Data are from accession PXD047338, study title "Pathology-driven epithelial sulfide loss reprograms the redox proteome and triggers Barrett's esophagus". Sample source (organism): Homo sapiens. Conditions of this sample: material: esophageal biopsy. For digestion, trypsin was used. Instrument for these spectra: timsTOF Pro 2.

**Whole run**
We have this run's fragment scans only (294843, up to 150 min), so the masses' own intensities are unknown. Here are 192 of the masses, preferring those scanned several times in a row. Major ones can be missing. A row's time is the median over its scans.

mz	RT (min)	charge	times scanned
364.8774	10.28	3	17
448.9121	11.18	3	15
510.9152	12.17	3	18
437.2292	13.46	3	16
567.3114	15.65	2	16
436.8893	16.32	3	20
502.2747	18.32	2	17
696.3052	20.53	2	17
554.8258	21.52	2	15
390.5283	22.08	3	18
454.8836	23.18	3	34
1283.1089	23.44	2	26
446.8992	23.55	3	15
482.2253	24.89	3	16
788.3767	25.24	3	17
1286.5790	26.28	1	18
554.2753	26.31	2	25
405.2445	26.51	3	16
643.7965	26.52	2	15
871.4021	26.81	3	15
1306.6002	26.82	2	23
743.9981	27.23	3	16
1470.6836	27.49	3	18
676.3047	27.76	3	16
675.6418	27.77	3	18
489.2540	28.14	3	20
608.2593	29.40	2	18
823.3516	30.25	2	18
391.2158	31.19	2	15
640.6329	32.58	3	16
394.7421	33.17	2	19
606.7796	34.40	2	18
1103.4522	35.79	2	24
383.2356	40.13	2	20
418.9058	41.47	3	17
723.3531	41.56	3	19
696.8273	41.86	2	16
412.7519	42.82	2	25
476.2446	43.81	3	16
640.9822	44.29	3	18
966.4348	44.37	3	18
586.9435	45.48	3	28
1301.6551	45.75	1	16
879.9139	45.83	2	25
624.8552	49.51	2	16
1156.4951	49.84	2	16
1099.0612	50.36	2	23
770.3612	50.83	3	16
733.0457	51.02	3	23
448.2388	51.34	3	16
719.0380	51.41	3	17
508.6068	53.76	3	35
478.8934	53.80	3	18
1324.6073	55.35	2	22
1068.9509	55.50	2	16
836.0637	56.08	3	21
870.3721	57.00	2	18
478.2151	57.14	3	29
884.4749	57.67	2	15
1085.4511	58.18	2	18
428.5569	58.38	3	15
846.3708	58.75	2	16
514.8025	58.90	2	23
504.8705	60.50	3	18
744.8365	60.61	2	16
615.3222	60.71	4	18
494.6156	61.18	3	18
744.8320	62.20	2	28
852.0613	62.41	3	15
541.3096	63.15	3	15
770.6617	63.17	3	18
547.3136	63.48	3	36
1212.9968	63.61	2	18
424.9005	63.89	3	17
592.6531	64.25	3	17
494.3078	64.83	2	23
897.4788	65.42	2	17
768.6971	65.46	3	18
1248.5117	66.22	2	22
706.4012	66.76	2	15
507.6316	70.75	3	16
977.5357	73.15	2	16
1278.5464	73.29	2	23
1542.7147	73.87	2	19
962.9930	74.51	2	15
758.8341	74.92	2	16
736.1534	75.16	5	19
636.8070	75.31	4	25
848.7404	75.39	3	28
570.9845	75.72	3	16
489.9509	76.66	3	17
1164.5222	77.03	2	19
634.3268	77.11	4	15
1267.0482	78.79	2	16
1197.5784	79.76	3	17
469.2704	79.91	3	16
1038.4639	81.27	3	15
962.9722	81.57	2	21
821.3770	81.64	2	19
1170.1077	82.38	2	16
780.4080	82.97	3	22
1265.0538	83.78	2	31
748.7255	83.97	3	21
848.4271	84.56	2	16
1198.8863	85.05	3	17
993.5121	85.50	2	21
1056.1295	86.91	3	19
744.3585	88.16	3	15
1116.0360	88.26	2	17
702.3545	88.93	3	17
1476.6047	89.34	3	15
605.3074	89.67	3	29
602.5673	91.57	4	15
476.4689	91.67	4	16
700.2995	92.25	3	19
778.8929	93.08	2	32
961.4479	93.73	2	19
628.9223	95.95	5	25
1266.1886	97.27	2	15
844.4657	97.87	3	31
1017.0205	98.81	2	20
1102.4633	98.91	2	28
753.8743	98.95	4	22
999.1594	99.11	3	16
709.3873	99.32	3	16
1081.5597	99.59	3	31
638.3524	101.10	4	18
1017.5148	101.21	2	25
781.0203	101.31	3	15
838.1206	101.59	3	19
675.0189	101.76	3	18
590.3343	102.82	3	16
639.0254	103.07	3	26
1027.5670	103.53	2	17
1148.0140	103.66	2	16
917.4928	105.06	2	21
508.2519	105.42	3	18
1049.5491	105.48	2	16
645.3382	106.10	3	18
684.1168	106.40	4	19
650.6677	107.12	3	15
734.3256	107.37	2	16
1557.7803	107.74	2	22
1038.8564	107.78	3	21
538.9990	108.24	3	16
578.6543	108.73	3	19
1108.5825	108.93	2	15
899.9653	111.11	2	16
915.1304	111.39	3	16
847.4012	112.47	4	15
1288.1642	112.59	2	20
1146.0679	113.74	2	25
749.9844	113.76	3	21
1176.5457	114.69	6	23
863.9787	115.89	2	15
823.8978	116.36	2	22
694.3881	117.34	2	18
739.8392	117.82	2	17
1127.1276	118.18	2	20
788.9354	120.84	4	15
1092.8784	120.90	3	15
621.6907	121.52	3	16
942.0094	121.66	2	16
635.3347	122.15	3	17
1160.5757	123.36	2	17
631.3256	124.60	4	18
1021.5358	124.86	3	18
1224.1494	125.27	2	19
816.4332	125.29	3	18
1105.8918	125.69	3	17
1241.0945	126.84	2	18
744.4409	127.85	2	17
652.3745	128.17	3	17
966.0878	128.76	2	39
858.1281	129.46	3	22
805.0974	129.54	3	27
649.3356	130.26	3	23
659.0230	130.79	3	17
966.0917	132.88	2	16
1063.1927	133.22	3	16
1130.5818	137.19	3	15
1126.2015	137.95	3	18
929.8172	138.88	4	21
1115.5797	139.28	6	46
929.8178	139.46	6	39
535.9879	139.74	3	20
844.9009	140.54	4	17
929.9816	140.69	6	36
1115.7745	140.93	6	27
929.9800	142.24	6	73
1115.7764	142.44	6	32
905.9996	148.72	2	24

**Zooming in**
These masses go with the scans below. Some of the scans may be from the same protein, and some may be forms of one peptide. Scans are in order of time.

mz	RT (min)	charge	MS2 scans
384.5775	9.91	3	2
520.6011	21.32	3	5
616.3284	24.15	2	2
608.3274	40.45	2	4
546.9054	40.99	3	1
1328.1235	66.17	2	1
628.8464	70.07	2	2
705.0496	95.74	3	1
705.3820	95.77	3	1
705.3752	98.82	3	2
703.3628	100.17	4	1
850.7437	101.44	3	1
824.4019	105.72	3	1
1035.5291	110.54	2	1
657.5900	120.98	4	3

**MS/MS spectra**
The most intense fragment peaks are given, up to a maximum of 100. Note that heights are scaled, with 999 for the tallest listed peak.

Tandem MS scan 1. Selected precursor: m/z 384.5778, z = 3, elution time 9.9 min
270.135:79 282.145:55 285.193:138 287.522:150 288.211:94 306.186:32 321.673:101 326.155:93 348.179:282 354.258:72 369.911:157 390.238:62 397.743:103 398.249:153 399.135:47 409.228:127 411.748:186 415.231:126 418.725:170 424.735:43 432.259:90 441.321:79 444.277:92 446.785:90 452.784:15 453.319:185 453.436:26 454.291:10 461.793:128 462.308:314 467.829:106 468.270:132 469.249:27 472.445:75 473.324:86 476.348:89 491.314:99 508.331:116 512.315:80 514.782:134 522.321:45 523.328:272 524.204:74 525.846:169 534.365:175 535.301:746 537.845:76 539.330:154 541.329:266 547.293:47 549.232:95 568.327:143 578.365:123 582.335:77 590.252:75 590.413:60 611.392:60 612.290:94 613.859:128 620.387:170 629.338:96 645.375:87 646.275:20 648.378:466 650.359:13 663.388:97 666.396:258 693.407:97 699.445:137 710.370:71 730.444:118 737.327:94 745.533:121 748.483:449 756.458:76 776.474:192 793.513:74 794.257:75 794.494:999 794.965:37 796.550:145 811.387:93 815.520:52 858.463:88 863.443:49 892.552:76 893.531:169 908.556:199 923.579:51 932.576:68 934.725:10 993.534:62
Sequences that fit:
  TKKPRPPSLK 99%
Source protein: Transforming acidic coiled-coil-containing protein 2 (TACC2, O95359)
Peak annotations:
397.743 → y7(2+)
444.277 → y4
452.784 → y8-18(2+)
461.793 → y8(2+)
523.328 → y5-18
525.846 → y9(2+)
541.329 → y5
611.392 → b5
776.474 → y7-18
794.494 → y7
892.552 → b8

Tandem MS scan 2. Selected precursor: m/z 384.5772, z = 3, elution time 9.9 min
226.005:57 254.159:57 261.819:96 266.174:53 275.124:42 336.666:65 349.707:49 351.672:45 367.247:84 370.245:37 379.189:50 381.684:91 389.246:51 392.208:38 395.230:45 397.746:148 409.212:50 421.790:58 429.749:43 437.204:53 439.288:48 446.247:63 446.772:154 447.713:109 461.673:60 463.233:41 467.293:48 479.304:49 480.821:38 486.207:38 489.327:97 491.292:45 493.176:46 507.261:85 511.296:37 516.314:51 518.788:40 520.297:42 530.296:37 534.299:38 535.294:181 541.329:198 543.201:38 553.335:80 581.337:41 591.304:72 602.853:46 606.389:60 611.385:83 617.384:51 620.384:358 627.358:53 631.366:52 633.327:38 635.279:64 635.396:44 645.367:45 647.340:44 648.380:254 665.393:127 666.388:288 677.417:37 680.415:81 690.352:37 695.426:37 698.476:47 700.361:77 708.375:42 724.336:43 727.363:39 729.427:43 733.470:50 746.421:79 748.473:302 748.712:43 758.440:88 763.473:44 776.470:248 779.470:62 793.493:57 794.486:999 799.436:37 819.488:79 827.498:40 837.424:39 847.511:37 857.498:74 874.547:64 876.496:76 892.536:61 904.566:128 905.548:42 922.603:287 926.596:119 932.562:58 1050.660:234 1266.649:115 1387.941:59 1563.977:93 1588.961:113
Same precursor as scan 1 and at about the same time. The peaks in common include that scan's b8, y5, y7 and y7(2+).
Sequences that fit:
  TKKPRPPSLK 80%
Source protein: Transforming acidic coiled-coil-containing protein 2 (TACC2, O95359), if the peptide is right
Peak annotations:
395.230 → internal PPSL
397.746 → y7(2+)
446.772 → b8(2+)
479.304 → internal KPRP
535.294 → internal PRPPS
541.329 → y5
648.380 → internal PRPPSL
680.415 → y6-17
776.470 → y7-18
794.486 → y7
892.536 → b8
904.566 → y8-18
905.548 → y8-17
1050.660 → y9

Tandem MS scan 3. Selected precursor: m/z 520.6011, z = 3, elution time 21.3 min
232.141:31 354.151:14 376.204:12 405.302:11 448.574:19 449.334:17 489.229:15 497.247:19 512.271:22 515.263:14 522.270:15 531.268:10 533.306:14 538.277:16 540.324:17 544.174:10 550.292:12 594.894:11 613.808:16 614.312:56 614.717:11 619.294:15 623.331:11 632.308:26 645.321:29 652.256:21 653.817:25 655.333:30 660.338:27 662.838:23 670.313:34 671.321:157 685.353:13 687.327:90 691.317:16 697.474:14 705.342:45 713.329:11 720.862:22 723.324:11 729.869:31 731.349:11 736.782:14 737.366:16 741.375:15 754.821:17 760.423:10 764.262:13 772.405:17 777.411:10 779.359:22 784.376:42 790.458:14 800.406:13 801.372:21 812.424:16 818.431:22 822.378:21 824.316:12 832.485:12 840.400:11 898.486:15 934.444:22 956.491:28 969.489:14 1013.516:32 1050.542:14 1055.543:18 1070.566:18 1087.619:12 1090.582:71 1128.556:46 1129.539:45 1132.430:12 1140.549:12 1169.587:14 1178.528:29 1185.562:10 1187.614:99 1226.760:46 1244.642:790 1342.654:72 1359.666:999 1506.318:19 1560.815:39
Sequences that fit:
  TVDGPSGKLW(+15.99)RDGR 70%
Source protein: Glyceraldehyde-3-phosphate dehydrogenase (GAPDH, P04406), if the peptide is right
Peak annotations:
232.141 → y2
614.312 → y11-17(2+)
687.327 → y5-18
705.342 → y5
720.862 → y13-18(2+)
729.869 → y13(2+)
800.406 → y6-18
818.431 → y6
1090.582 → y9
1187.614 → y10
1244.642 → y11
1342.654 → y12-17
1359.666 → y12

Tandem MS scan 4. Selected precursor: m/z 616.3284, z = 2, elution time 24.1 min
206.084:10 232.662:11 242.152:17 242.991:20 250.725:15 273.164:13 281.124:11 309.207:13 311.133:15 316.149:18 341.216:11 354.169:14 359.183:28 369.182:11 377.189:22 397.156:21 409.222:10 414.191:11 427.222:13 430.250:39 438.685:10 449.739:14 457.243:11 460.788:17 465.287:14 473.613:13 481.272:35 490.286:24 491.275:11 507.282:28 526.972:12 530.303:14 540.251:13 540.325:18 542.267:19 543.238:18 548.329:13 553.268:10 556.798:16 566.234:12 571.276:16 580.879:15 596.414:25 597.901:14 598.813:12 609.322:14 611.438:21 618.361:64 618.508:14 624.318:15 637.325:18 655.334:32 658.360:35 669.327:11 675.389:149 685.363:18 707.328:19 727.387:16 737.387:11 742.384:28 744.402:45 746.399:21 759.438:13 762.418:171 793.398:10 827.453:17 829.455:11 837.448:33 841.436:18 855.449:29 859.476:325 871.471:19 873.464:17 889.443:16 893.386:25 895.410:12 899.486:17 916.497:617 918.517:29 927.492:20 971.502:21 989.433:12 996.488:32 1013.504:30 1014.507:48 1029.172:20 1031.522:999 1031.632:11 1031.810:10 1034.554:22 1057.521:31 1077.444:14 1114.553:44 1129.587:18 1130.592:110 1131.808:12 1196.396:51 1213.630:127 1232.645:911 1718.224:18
Sequences that fit:
  TVDGPSGKLW(+15.99)R 90%
Source protein: Glyceraldehyde-3-phosphate dehydrogenase (GAPDH, P04406)
Peak annotations:
316.149 → b3
359.183 → y2-18
377.189 → y2
430.250 → y7(2+)
490.286 → y3
556.798 → y10-18(2+)
618.361 → y4
658.360 → y5-17
675.389 → y5
685.363 → internal PSGKLW(+15.99)
742.384 → b8
744.402 → y6-18
762.418 → y6
827.453 → a9
837.448 → b9-18
855.449 → b9
859.476 → y7
899.486 → y8-17
916.497 → y8
1013.504 → y9-18
1014.507 → y9-17
1031.522 → y9
1057.521 → b10
1130.592 → y10

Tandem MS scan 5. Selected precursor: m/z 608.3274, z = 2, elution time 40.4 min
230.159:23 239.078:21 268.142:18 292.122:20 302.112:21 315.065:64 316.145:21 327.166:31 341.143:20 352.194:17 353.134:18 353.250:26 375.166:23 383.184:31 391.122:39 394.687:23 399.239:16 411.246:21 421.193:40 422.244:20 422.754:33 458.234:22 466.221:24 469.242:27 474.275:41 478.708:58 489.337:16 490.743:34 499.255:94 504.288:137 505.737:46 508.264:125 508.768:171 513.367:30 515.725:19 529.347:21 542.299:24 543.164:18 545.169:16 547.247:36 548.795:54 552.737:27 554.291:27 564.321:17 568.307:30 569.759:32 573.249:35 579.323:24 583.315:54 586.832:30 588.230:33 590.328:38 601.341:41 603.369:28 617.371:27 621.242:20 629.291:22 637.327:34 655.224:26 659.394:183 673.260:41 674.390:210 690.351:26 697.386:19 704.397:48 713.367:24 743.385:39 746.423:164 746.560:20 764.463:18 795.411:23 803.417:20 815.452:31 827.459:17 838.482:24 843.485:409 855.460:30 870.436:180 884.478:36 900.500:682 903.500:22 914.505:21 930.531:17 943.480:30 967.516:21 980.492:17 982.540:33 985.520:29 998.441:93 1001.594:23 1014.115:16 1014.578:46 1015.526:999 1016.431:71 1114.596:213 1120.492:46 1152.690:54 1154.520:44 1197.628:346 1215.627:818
Compared with scan 4, the neutral mass is about 16.00 Da lighter. The peaks in common include that scan's b3 and b9. Shifted by that mass, divided by the ion's charge: scan 4's y3 to 474.275, y5 to 659.394, y6 to 746.423, y7 to 843.485, y7(2+) to 422.244.
Sequences that fit:
  TVDGPSGKLWR 99%
Source protein: Glyceraldehyde-3-phosphate dehydrogenase (GAPDH, P04406)
Peak annotations:
316.145 → b3
422.244 → y7(2+)
474.275 → y3
499.255 → y9-18(2+)
508.264 → y9(2+)
548.795 → y10-18(2+)
659.394 → y5
746.423 → y6
827.459 → a9
843.485 → y7
855.460 → b9
900.500 → y8
1015.526 → y9
1114.596 → y10

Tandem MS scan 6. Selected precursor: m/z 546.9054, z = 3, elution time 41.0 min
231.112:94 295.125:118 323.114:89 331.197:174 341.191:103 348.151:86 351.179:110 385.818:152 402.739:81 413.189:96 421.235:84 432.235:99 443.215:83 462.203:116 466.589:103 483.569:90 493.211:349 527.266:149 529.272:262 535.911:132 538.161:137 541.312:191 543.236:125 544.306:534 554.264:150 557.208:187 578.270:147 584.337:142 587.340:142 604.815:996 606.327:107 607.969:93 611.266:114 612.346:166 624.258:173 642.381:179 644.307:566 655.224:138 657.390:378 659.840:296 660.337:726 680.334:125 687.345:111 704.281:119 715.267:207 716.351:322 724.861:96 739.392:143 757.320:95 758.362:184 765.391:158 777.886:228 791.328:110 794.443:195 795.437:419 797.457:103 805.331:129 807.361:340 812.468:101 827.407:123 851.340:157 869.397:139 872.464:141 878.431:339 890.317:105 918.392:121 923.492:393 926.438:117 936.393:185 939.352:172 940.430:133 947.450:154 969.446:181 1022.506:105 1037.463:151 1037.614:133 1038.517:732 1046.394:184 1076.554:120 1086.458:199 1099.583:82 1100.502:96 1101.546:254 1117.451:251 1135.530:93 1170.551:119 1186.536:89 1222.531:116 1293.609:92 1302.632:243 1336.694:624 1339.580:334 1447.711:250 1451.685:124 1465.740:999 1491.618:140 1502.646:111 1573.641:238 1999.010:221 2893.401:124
Sequences that fit:
  M(+15.99)VYM(+15.99)FQYDSTHGK 90%
Source protein: Glyceraldehyde-3-phosphate dehydrogenase (GAPDH, P04406)
Peak annotations:
341.191 → y3
493.211 → b4-64
529.272 → y5
557.208 → b4
644.307 → y6
704.281 → b5
807.361 → y7
918.392 → y8-17
Another precursor seems to contribute: SSEQGLDEHINVSPK (3+, m/z 547.27): y3 331.197, y5 544.306, y6 657.390, y8 923.492, y9 1038.517

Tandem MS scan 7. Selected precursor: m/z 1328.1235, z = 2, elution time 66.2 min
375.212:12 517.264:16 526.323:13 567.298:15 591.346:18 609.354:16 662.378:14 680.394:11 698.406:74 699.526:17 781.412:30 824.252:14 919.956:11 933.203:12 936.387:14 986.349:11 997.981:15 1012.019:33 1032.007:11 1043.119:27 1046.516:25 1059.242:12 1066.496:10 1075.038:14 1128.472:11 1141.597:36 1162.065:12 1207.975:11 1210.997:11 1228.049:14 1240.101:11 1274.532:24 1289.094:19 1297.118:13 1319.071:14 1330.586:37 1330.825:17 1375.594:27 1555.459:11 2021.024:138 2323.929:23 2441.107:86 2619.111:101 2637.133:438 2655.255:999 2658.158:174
Sequences that fit:
  TLPLTTAPEAGEVTPSDSGGQEDSPAK 60%
Source protein: Transforming acidic coiled-coil-containing protein 2 (TACC2, O95359), if the peptide is right
Peak annotations:
517.264 → y5
526.323 → b5
609.354 → b6-18
680.394 → b7-18
698.406 → b7
1274.532 → y13
1375.594 → y14
2441.107 → y25
2655.255 → precursor

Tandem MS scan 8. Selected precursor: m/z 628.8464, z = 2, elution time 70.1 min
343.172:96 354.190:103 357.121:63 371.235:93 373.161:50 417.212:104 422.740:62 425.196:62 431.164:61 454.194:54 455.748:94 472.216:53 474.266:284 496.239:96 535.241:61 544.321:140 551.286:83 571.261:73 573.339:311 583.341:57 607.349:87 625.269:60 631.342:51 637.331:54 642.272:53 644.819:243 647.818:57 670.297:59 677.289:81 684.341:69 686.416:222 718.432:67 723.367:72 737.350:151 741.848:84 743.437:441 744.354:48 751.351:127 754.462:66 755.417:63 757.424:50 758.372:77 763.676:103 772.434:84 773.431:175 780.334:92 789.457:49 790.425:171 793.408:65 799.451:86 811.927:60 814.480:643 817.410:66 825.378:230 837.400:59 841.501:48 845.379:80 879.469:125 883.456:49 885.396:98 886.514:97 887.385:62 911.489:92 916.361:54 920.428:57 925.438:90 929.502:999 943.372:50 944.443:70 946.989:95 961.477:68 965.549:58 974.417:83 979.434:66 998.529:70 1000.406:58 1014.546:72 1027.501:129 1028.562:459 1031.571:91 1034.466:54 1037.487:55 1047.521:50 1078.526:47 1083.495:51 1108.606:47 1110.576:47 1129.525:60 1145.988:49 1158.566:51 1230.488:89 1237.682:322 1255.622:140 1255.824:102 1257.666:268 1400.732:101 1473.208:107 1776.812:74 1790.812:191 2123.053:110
Sequences that fit:
  EVVDAGLVGLER 99%
Source protein: Transforming acidic coiled-coil-containing protein 2 (TACC2, O95359)
Peak annotations:
425.196 → b4-18
474.266 → y4
496.239 → b5-18
571.261 → b6
573.339 → y5
686.416 → y6
743.437 → y7
814.480 → y8
911.489 → y9-18
929.502 → y9
1028.562 → y10

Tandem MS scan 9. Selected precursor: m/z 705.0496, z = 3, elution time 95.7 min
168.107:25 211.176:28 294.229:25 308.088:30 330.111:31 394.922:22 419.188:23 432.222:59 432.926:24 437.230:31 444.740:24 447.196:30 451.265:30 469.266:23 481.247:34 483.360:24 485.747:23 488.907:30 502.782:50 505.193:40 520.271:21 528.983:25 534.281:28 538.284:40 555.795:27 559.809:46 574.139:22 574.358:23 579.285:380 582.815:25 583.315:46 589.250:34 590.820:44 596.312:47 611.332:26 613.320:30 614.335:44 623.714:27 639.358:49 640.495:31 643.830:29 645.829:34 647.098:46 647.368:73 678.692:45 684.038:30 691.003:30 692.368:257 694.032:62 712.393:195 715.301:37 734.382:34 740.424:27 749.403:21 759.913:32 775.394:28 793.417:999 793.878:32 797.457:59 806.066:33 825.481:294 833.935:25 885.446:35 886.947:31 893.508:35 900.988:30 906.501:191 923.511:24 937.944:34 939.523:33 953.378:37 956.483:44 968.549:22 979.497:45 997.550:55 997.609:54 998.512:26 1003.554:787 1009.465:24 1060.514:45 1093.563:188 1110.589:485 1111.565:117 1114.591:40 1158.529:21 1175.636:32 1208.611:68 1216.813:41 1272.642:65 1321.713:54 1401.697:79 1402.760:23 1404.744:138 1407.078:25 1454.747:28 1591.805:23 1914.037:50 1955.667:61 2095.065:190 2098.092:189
Sequences that fit:
  AENGKLVINGNPITIFQER 99%
Source protein: Glyceraldehyde-3-phosphate dehydrogenase (GAPDH, P04406)
Peak annotations:
432.222 → y3
555.795 → b11(2+)
579.285 → y4
613.320 → b6
692.368 → y5
712.393 → b7
793.417 → y6
825.481 → b8
906.501 → y7
939.523 → b9
1003.554 → y8
1093.563 → b11-17
1110.589 → b11
1404.744 → b14-17

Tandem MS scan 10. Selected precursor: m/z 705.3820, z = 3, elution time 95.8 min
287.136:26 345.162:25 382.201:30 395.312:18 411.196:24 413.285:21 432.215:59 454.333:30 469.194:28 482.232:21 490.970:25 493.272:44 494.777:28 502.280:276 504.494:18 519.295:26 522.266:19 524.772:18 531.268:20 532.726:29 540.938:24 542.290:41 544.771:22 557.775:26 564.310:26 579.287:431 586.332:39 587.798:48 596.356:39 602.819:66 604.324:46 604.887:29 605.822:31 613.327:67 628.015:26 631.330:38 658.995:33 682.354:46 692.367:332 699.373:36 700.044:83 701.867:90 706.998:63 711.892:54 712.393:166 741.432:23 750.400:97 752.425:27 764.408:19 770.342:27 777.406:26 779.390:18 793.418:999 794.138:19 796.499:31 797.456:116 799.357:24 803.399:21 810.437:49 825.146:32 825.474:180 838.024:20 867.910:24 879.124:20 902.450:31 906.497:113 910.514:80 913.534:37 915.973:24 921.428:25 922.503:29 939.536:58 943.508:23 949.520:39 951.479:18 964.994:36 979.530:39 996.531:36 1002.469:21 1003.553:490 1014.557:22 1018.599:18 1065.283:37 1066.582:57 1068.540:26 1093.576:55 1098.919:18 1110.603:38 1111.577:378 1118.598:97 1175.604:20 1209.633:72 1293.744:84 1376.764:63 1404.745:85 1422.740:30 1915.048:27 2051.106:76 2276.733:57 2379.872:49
Compared with scan 9, this peptide measures about 1.00 Da heavier. Recurring here: that scan's b8, b9, y3, y4, y5, y6, y7 and y8. Moved by the same mass: scan 9's b11 to 1111.577.
Sequences that fit:
  AENGKLVINGN(+0.98)PITIFQER 99%
Source protein: Glyceraldehyde-3-phosphate dehydrogenase (GAPDH, P04406)
Peak annotations:
287.136 → a3
432.215 → y3
482.232 → b5-18
493.272 → y8-18(2+)
502.280 → y8(2+)
579.287 → y4
613.327 → b6
692.367 → y5
699.373 → precursor-18(3+)
701.867 → y12(2+)
711.892 → b14(2+)
712.393 → b7
793.418 → y6
825.474 → b8
906.497 → y7
922.503 → b9-17
939.536 → b9
979.530 → b10-17
996.531 → b10
1003.553 → y8
1093.576 → b11-18
1111.577 → b11
1118.598 → y9
1175.604 → y10
1404.745 → b14-18
1422.740 → b14

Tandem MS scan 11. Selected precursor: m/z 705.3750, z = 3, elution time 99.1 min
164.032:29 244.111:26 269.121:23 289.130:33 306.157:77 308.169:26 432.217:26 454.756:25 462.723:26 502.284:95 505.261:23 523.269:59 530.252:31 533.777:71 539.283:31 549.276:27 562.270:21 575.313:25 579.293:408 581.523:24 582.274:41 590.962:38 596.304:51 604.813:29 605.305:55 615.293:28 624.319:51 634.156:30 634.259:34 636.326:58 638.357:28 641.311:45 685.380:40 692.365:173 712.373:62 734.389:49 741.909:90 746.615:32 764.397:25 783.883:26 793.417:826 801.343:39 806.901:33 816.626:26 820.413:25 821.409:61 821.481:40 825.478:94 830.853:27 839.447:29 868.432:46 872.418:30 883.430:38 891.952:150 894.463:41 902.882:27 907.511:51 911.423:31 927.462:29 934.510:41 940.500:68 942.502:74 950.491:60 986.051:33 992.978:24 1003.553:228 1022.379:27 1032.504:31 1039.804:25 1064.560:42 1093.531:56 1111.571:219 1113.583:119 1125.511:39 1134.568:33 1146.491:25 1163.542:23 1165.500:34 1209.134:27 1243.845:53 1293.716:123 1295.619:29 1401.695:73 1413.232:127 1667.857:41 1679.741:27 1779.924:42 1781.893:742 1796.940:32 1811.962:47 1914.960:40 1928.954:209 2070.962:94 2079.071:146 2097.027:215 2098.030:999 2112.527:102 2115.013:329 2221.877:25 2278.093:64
The same precursor as scan 10, but 3 min later. A modification may sit on another residue here, which would move the fragments between the two sites. The peaks in common include scan 10's b8, b11, y3, y4, y5, y6, y8 and y8(2+).
Sequences that fit:
  AENGKLVIN(+0.98)GNPITIFQER 85%
Source protein: Glyceraldehyde-3-phosphate dehydrogenase (GAPDH, P04406)
Peak annotations:
269.121 → internal GNP
432.217 → y3
502.284 → y8(2+)
579.293 → y4
596.304 → b6-17
604.813 → b12(2+)
636.326 → y11-18(2+)
692.365 → y5
793.417 → y6
825.478 → b8
940.500 → b9
1003.553 → y8
1111.571 → b11

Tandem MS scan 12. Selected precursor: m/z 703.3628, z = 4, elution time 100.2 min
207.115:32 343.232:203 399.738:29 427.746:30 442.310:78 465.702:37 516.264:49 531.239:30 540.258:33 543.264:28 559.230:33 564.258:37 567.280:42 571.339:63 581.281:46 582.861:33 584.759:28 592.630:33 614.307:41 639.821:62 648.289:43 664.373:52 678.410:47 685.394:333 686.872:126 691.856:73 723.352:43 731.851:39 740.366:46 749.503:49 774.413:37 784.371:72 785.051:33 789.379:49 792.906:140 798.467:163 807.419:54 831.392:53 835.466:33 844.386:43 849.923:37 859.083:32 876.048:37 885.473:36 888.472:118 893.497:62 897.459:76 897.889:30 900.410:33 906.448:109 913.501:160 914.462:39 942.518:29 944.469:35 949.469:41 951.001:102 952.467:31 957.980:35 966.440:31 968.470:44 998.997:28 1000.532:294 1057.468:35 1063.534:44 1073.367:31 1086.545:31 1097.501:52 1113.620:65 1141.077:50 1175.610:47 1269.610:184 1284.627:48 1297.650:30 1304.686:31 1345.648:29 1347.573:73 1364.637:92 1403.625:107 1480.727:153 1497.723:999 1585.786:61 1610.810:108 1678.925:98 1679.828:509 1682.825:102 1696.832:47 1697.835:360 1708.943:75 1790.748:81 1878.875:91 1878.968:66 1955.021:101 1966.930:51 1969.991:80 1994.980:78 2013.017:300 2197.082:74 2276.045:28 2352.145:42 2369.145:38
Sequences that fit:
  GGNLRDKLDGNELDLSLSDLNEVPVK 99%
Source protein: Leucine-rich repeat-containing protein 59 (LRRC59, Q96AG4)
Peak annotations:
343.232 → y3
399.738 → y7(2+)
427.746 → b8(2+)
442.310 → y4
571.339 → y5
685.394 → y6
691.856 → b13(2+)
740.366 → b14-18(2+)
798.467 → y7
897.459 → b17-17(2+)
913.501 → y8
949.469 → b18(2+)
952.467 → b9-17
1000.532 → y9
1063.534 → b20(2+)
1113.620 → y10
1269.610 → b12
1480.727 → b14-17
1497.723 → b14
1610.810 → b15
1679.828 → b16-18
1697.835 → b16
1994.980 → b19-18
2013.017 → b19
2352.145 → b22-17
2369.145 → b22

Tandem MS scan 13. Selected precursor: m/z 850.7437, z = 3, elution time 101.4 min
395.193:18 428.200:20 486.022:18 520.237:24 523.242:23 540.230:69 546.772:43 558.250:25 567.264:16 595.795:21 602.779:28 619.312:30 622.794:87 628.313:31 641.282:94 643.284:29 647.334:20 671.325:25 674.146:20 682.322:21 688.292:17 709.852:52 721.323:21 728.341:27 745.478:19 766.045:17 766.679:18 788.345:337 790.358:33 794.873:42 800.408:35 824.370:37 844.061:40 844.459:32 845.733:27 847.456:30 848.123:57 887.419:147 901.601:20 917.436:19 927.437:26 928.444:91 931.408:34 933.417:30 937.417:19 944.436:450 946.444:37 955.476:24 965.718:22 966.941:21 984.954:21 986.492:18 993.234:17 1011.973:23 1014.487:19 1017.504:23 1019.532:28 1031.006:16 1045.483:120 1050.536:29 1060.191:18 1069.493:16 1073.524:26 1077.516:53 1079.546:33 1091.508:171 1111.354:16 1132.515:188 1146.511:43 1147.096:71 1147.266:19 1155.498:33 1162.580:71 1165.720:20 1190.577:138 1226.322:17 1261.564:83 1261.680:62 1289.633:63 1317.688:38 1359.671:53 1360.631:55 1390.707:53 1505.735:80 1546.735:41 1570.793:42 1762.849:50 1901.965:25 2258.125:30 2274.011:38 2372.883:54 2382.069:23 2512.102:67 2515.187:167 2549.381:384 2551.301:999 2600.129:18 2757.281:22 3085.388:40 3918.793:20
Sequences that fit:
  IKWGDAGAEYVVESTGVFTTM(+31.99)EK 85%
Source protein: Glyceraldehyde-3-phosphate dehydrogenase (GAPDH, P04406)
Peak annotations:
523.242 → y9(2+)
540.230 → y4
558.250 → y10-17(2+)
595.795 → b11(2+)
641.282 → y5
709.852 → b13(2+)
788.345 → y6
794.873 → b15-18(2+)
887.419 → y7
928.444 → b9
944.436 → y8
955.476 → b18(2+)
966.941 → y18-18(2+)
1045.483 → y9
1073.524 → b10-18
1091.508 → b10
1132.515 → y10
1146.511 → y21-17(2+)
1162.580 → a11
1190.577 → b11
1261.564 → y11
1289.633 → b12
1360.631 → y12
1505.735 → b14
1762.849 → b17

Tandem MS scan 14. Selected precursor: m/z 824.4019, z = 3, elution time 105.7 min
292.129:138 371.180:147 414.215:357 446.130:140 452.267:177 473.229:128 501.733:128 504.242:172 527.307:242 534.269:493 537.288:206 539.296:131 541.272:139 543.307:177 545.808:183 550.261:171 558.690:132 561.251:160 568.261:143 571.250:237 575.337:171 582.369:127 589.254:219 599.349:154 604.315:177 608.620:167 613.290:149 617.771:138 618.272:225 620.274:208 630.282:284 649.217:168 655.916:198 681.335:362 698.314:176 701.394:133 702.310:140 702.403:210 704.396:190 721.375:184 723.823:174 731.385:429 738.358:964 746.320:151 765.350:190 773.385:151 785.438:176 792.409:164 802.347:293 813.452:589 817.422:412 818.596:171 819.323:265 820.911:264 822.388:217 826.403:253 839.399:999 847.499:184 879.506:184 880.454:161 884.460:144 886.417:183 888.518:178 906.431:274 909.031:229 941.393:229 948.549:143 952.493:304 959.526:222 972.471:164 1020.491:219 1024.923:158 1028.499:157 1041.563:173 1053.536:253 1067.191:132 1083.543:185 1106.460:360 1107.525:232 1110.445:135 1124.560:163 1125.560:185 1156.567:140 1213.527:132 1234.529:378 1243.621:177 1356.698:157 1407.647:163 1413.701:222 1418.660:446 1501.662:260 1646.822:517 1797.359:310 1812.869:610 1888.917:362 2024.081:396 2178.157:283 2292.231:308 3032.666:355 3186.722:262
Sequences that fit:
  QGTSGGVDTSSEQIATLTGFPDFR 90%
Source protein: Transforming acidic coiled-coil-containing protein 2 (TACC2, O95359)
Peak annotations:
534.269 → y4
681.335 → y5
702.310 → b8
738.358 → y6
822.388 → y7-17
826.403 → y15-17(2+)
839.399 → y7
952.493 → y8
1053.536 → y9
1106.460 → b12
1124.560 → y10
1125.560 → y10 M+1
1234.529 → b13
1418.660 → b15
1501.662 → b16-18

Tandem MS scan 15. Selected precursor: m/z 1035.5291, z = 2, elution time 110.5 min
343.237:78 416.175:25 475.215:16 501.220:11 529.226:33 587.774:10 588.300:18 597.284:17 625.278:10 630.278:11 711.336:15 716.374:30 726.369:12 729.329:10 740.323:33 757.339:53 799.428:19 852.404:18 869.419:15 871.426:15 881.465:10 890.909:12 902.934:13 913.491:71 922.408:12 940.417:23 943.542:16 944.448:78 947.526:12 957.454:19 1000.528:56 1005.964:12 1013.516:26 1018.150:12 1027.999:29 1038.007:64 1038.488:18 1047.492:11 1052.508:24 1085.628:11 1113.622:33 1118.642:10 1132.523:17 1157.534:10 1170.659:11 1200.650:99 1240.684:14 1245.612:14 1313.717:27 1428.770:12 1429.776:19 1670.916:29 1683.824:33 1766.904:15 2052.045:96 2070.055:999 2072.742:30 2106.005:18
Relative to scan 12, the neutral mass is about 740.38 Da lighter. Shared peaks include that scan's y3, y8, y9 and y10. Moved by the same mass: that scan's b12 to 529.226 (b5 here), b14 to 757.339 (b7 here), b16 to 957.454 (b9 here).
Sequences that fit:
  LDGNELDLSLSDLNEVPVK 99%
Source protein: Leucine-rich repeat-containing protein 59 (LRRC59, Q96AG4)
Peak annotations:
343.237 → y3
529.226 → b5
625.278 → b6-17
740.323 → b7-17
757.339 → b7
852.404 → b8-18
913.491 → y8
940.417 → b9-17
957.454 → b9
1000.528 → y9
1052.508 → b10-18
1113.622 → y10
1200.650 → y11
1313.717 → y12
1428.770 → y13
1429.776 → y13 M+1
1670.916 → y15
1766.904 → y16-18
2070.055 → precursor

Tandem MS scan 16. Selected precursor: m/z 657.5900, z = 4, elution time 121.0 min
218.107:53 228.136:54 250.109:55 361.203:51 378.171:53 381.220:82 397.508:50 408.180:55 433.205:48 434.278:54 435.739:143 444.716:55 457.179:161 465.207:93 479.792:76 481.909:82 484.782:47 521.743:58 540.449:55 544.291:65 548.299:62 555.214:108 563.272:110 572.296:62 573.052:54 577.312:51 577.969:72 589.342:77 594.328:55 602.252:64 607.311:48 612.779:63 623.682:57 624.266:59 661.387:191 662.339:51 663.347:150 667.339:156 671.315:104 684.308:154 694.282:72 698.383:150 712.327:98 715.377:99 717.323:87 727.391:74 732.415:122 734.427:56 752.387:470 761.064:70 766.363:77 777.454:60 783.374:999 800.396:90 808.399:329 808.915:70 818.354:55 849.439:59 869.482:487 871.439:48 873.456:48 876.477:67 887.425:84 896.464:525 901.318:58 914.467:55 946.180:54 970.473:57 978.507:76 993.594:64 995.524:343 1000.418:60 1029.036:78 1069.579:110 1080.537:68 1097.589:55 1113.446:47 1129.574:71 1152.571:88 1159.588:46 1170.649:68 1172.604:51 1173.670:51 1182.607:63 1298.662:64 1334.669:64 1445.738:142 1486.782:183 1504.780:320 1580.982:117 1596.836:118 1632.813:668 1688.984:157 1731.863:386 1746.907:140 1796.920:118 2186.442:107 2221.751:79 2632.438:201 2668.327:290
Sequences that fit:
  VIHDNFGIVEGLM(+31.99)TTVHAITATQK 90%
Source protein: Glyceraldehyde-3-phosphate dehydrogenase (GAPDH, P04406)
Peak annotations:
484.782 → y9(2+)
548.299 → y5
577.312 → y11-17(2+)
577.969 → y16(3+)
661.387 → y6
667.339 → y12(2+)
715.377 → y13-17(2+)
732.415 → y7
752.387 → y14(2+)
766.363 → b7-17
783.374 → b7
808.399 → y15-17(2+)
869.482 → y8
871.439 → b16-17(2+)
896.464 → b8
914.467 → y17-17(2+)
978.507 → b9-17
995.524 → b9
1069.579 → y10
1170.649 → y11
1486.782 → y14-17
1632.813 → y15
1731.863 → y16

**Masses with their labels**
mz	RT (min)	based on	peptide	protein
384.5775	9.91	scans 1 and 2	TKKPRPPSLK	TACC2
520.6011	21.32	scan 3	TVDGPSGKLW(+15.99)RDGR (uncertain)	GAPDH, if the peptide is right
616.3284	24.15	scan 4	TVDGPSGKLW(+15.99)R	GAPDH
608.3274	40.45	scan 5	TVDGPSGKLWR	GAPDH
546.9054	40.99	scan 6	M(+15.99)VYM(+15.99)FQYDSTHGK	GAPDH
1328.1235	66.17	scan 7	TLPLTTAPEAGEVTPSDSGGQEDSPAK (uncertain)	TACC2, if the peptide is right
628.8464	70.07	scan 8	EVVDAGLVGLER	TACC2
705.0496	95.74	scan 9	AENGKLVINGNPITIFQER	GAPDH
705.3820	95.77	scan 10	AENGKLVINGN(+0.98)PITIFQER	GAPDH
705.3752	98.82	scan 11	AENGKLVIN(+0.98)GNPITIFQER	GAPDH
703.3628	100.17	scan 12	GGNLRDKLDGNELDLSLSDLNEVPVK	LRRC59
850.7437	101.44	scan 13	IKWGDAGAEYVVESTGVFTTM(+31.99)EK	GAPDH
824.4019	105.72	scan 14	QGTSGGVDTSSEQIATLTGFPDFR	TACC2
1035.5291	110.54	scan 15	LDGNELDLSLSDLNEVPVK	LRRC59
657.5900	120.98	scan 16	VIHDNFGIVEGLM(+31.99)TTVHAITATQK	GAPDH

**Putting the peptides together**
- Scans 1, 8 and 14: 3 peptides of Transforming acidic coiled-coil-containing protein 2 (TACC2, O95359). These scans cover residues 459-470, 1386-1409 and 2127-2136 of its 2948 residues. Scans 2 and 7 may belong here too.
- Scans 4, 5, 6, 9, 10, 11, 13 and 16: 5 peptides of Glyceraldehyde-3-phosphate dehydrogenase (GAPDH, P04406). These scans cover residues 43-55, 62-80, 85-107 and 163-197 of its 335 residues. Scan 3 may belong here too.
- Scans 12 and 15: 2 peptides of Leucine-rich repeat-containing protein 59 (LRRC59, Q96AG4). These scans cover residues 8-33 of its 307 residues.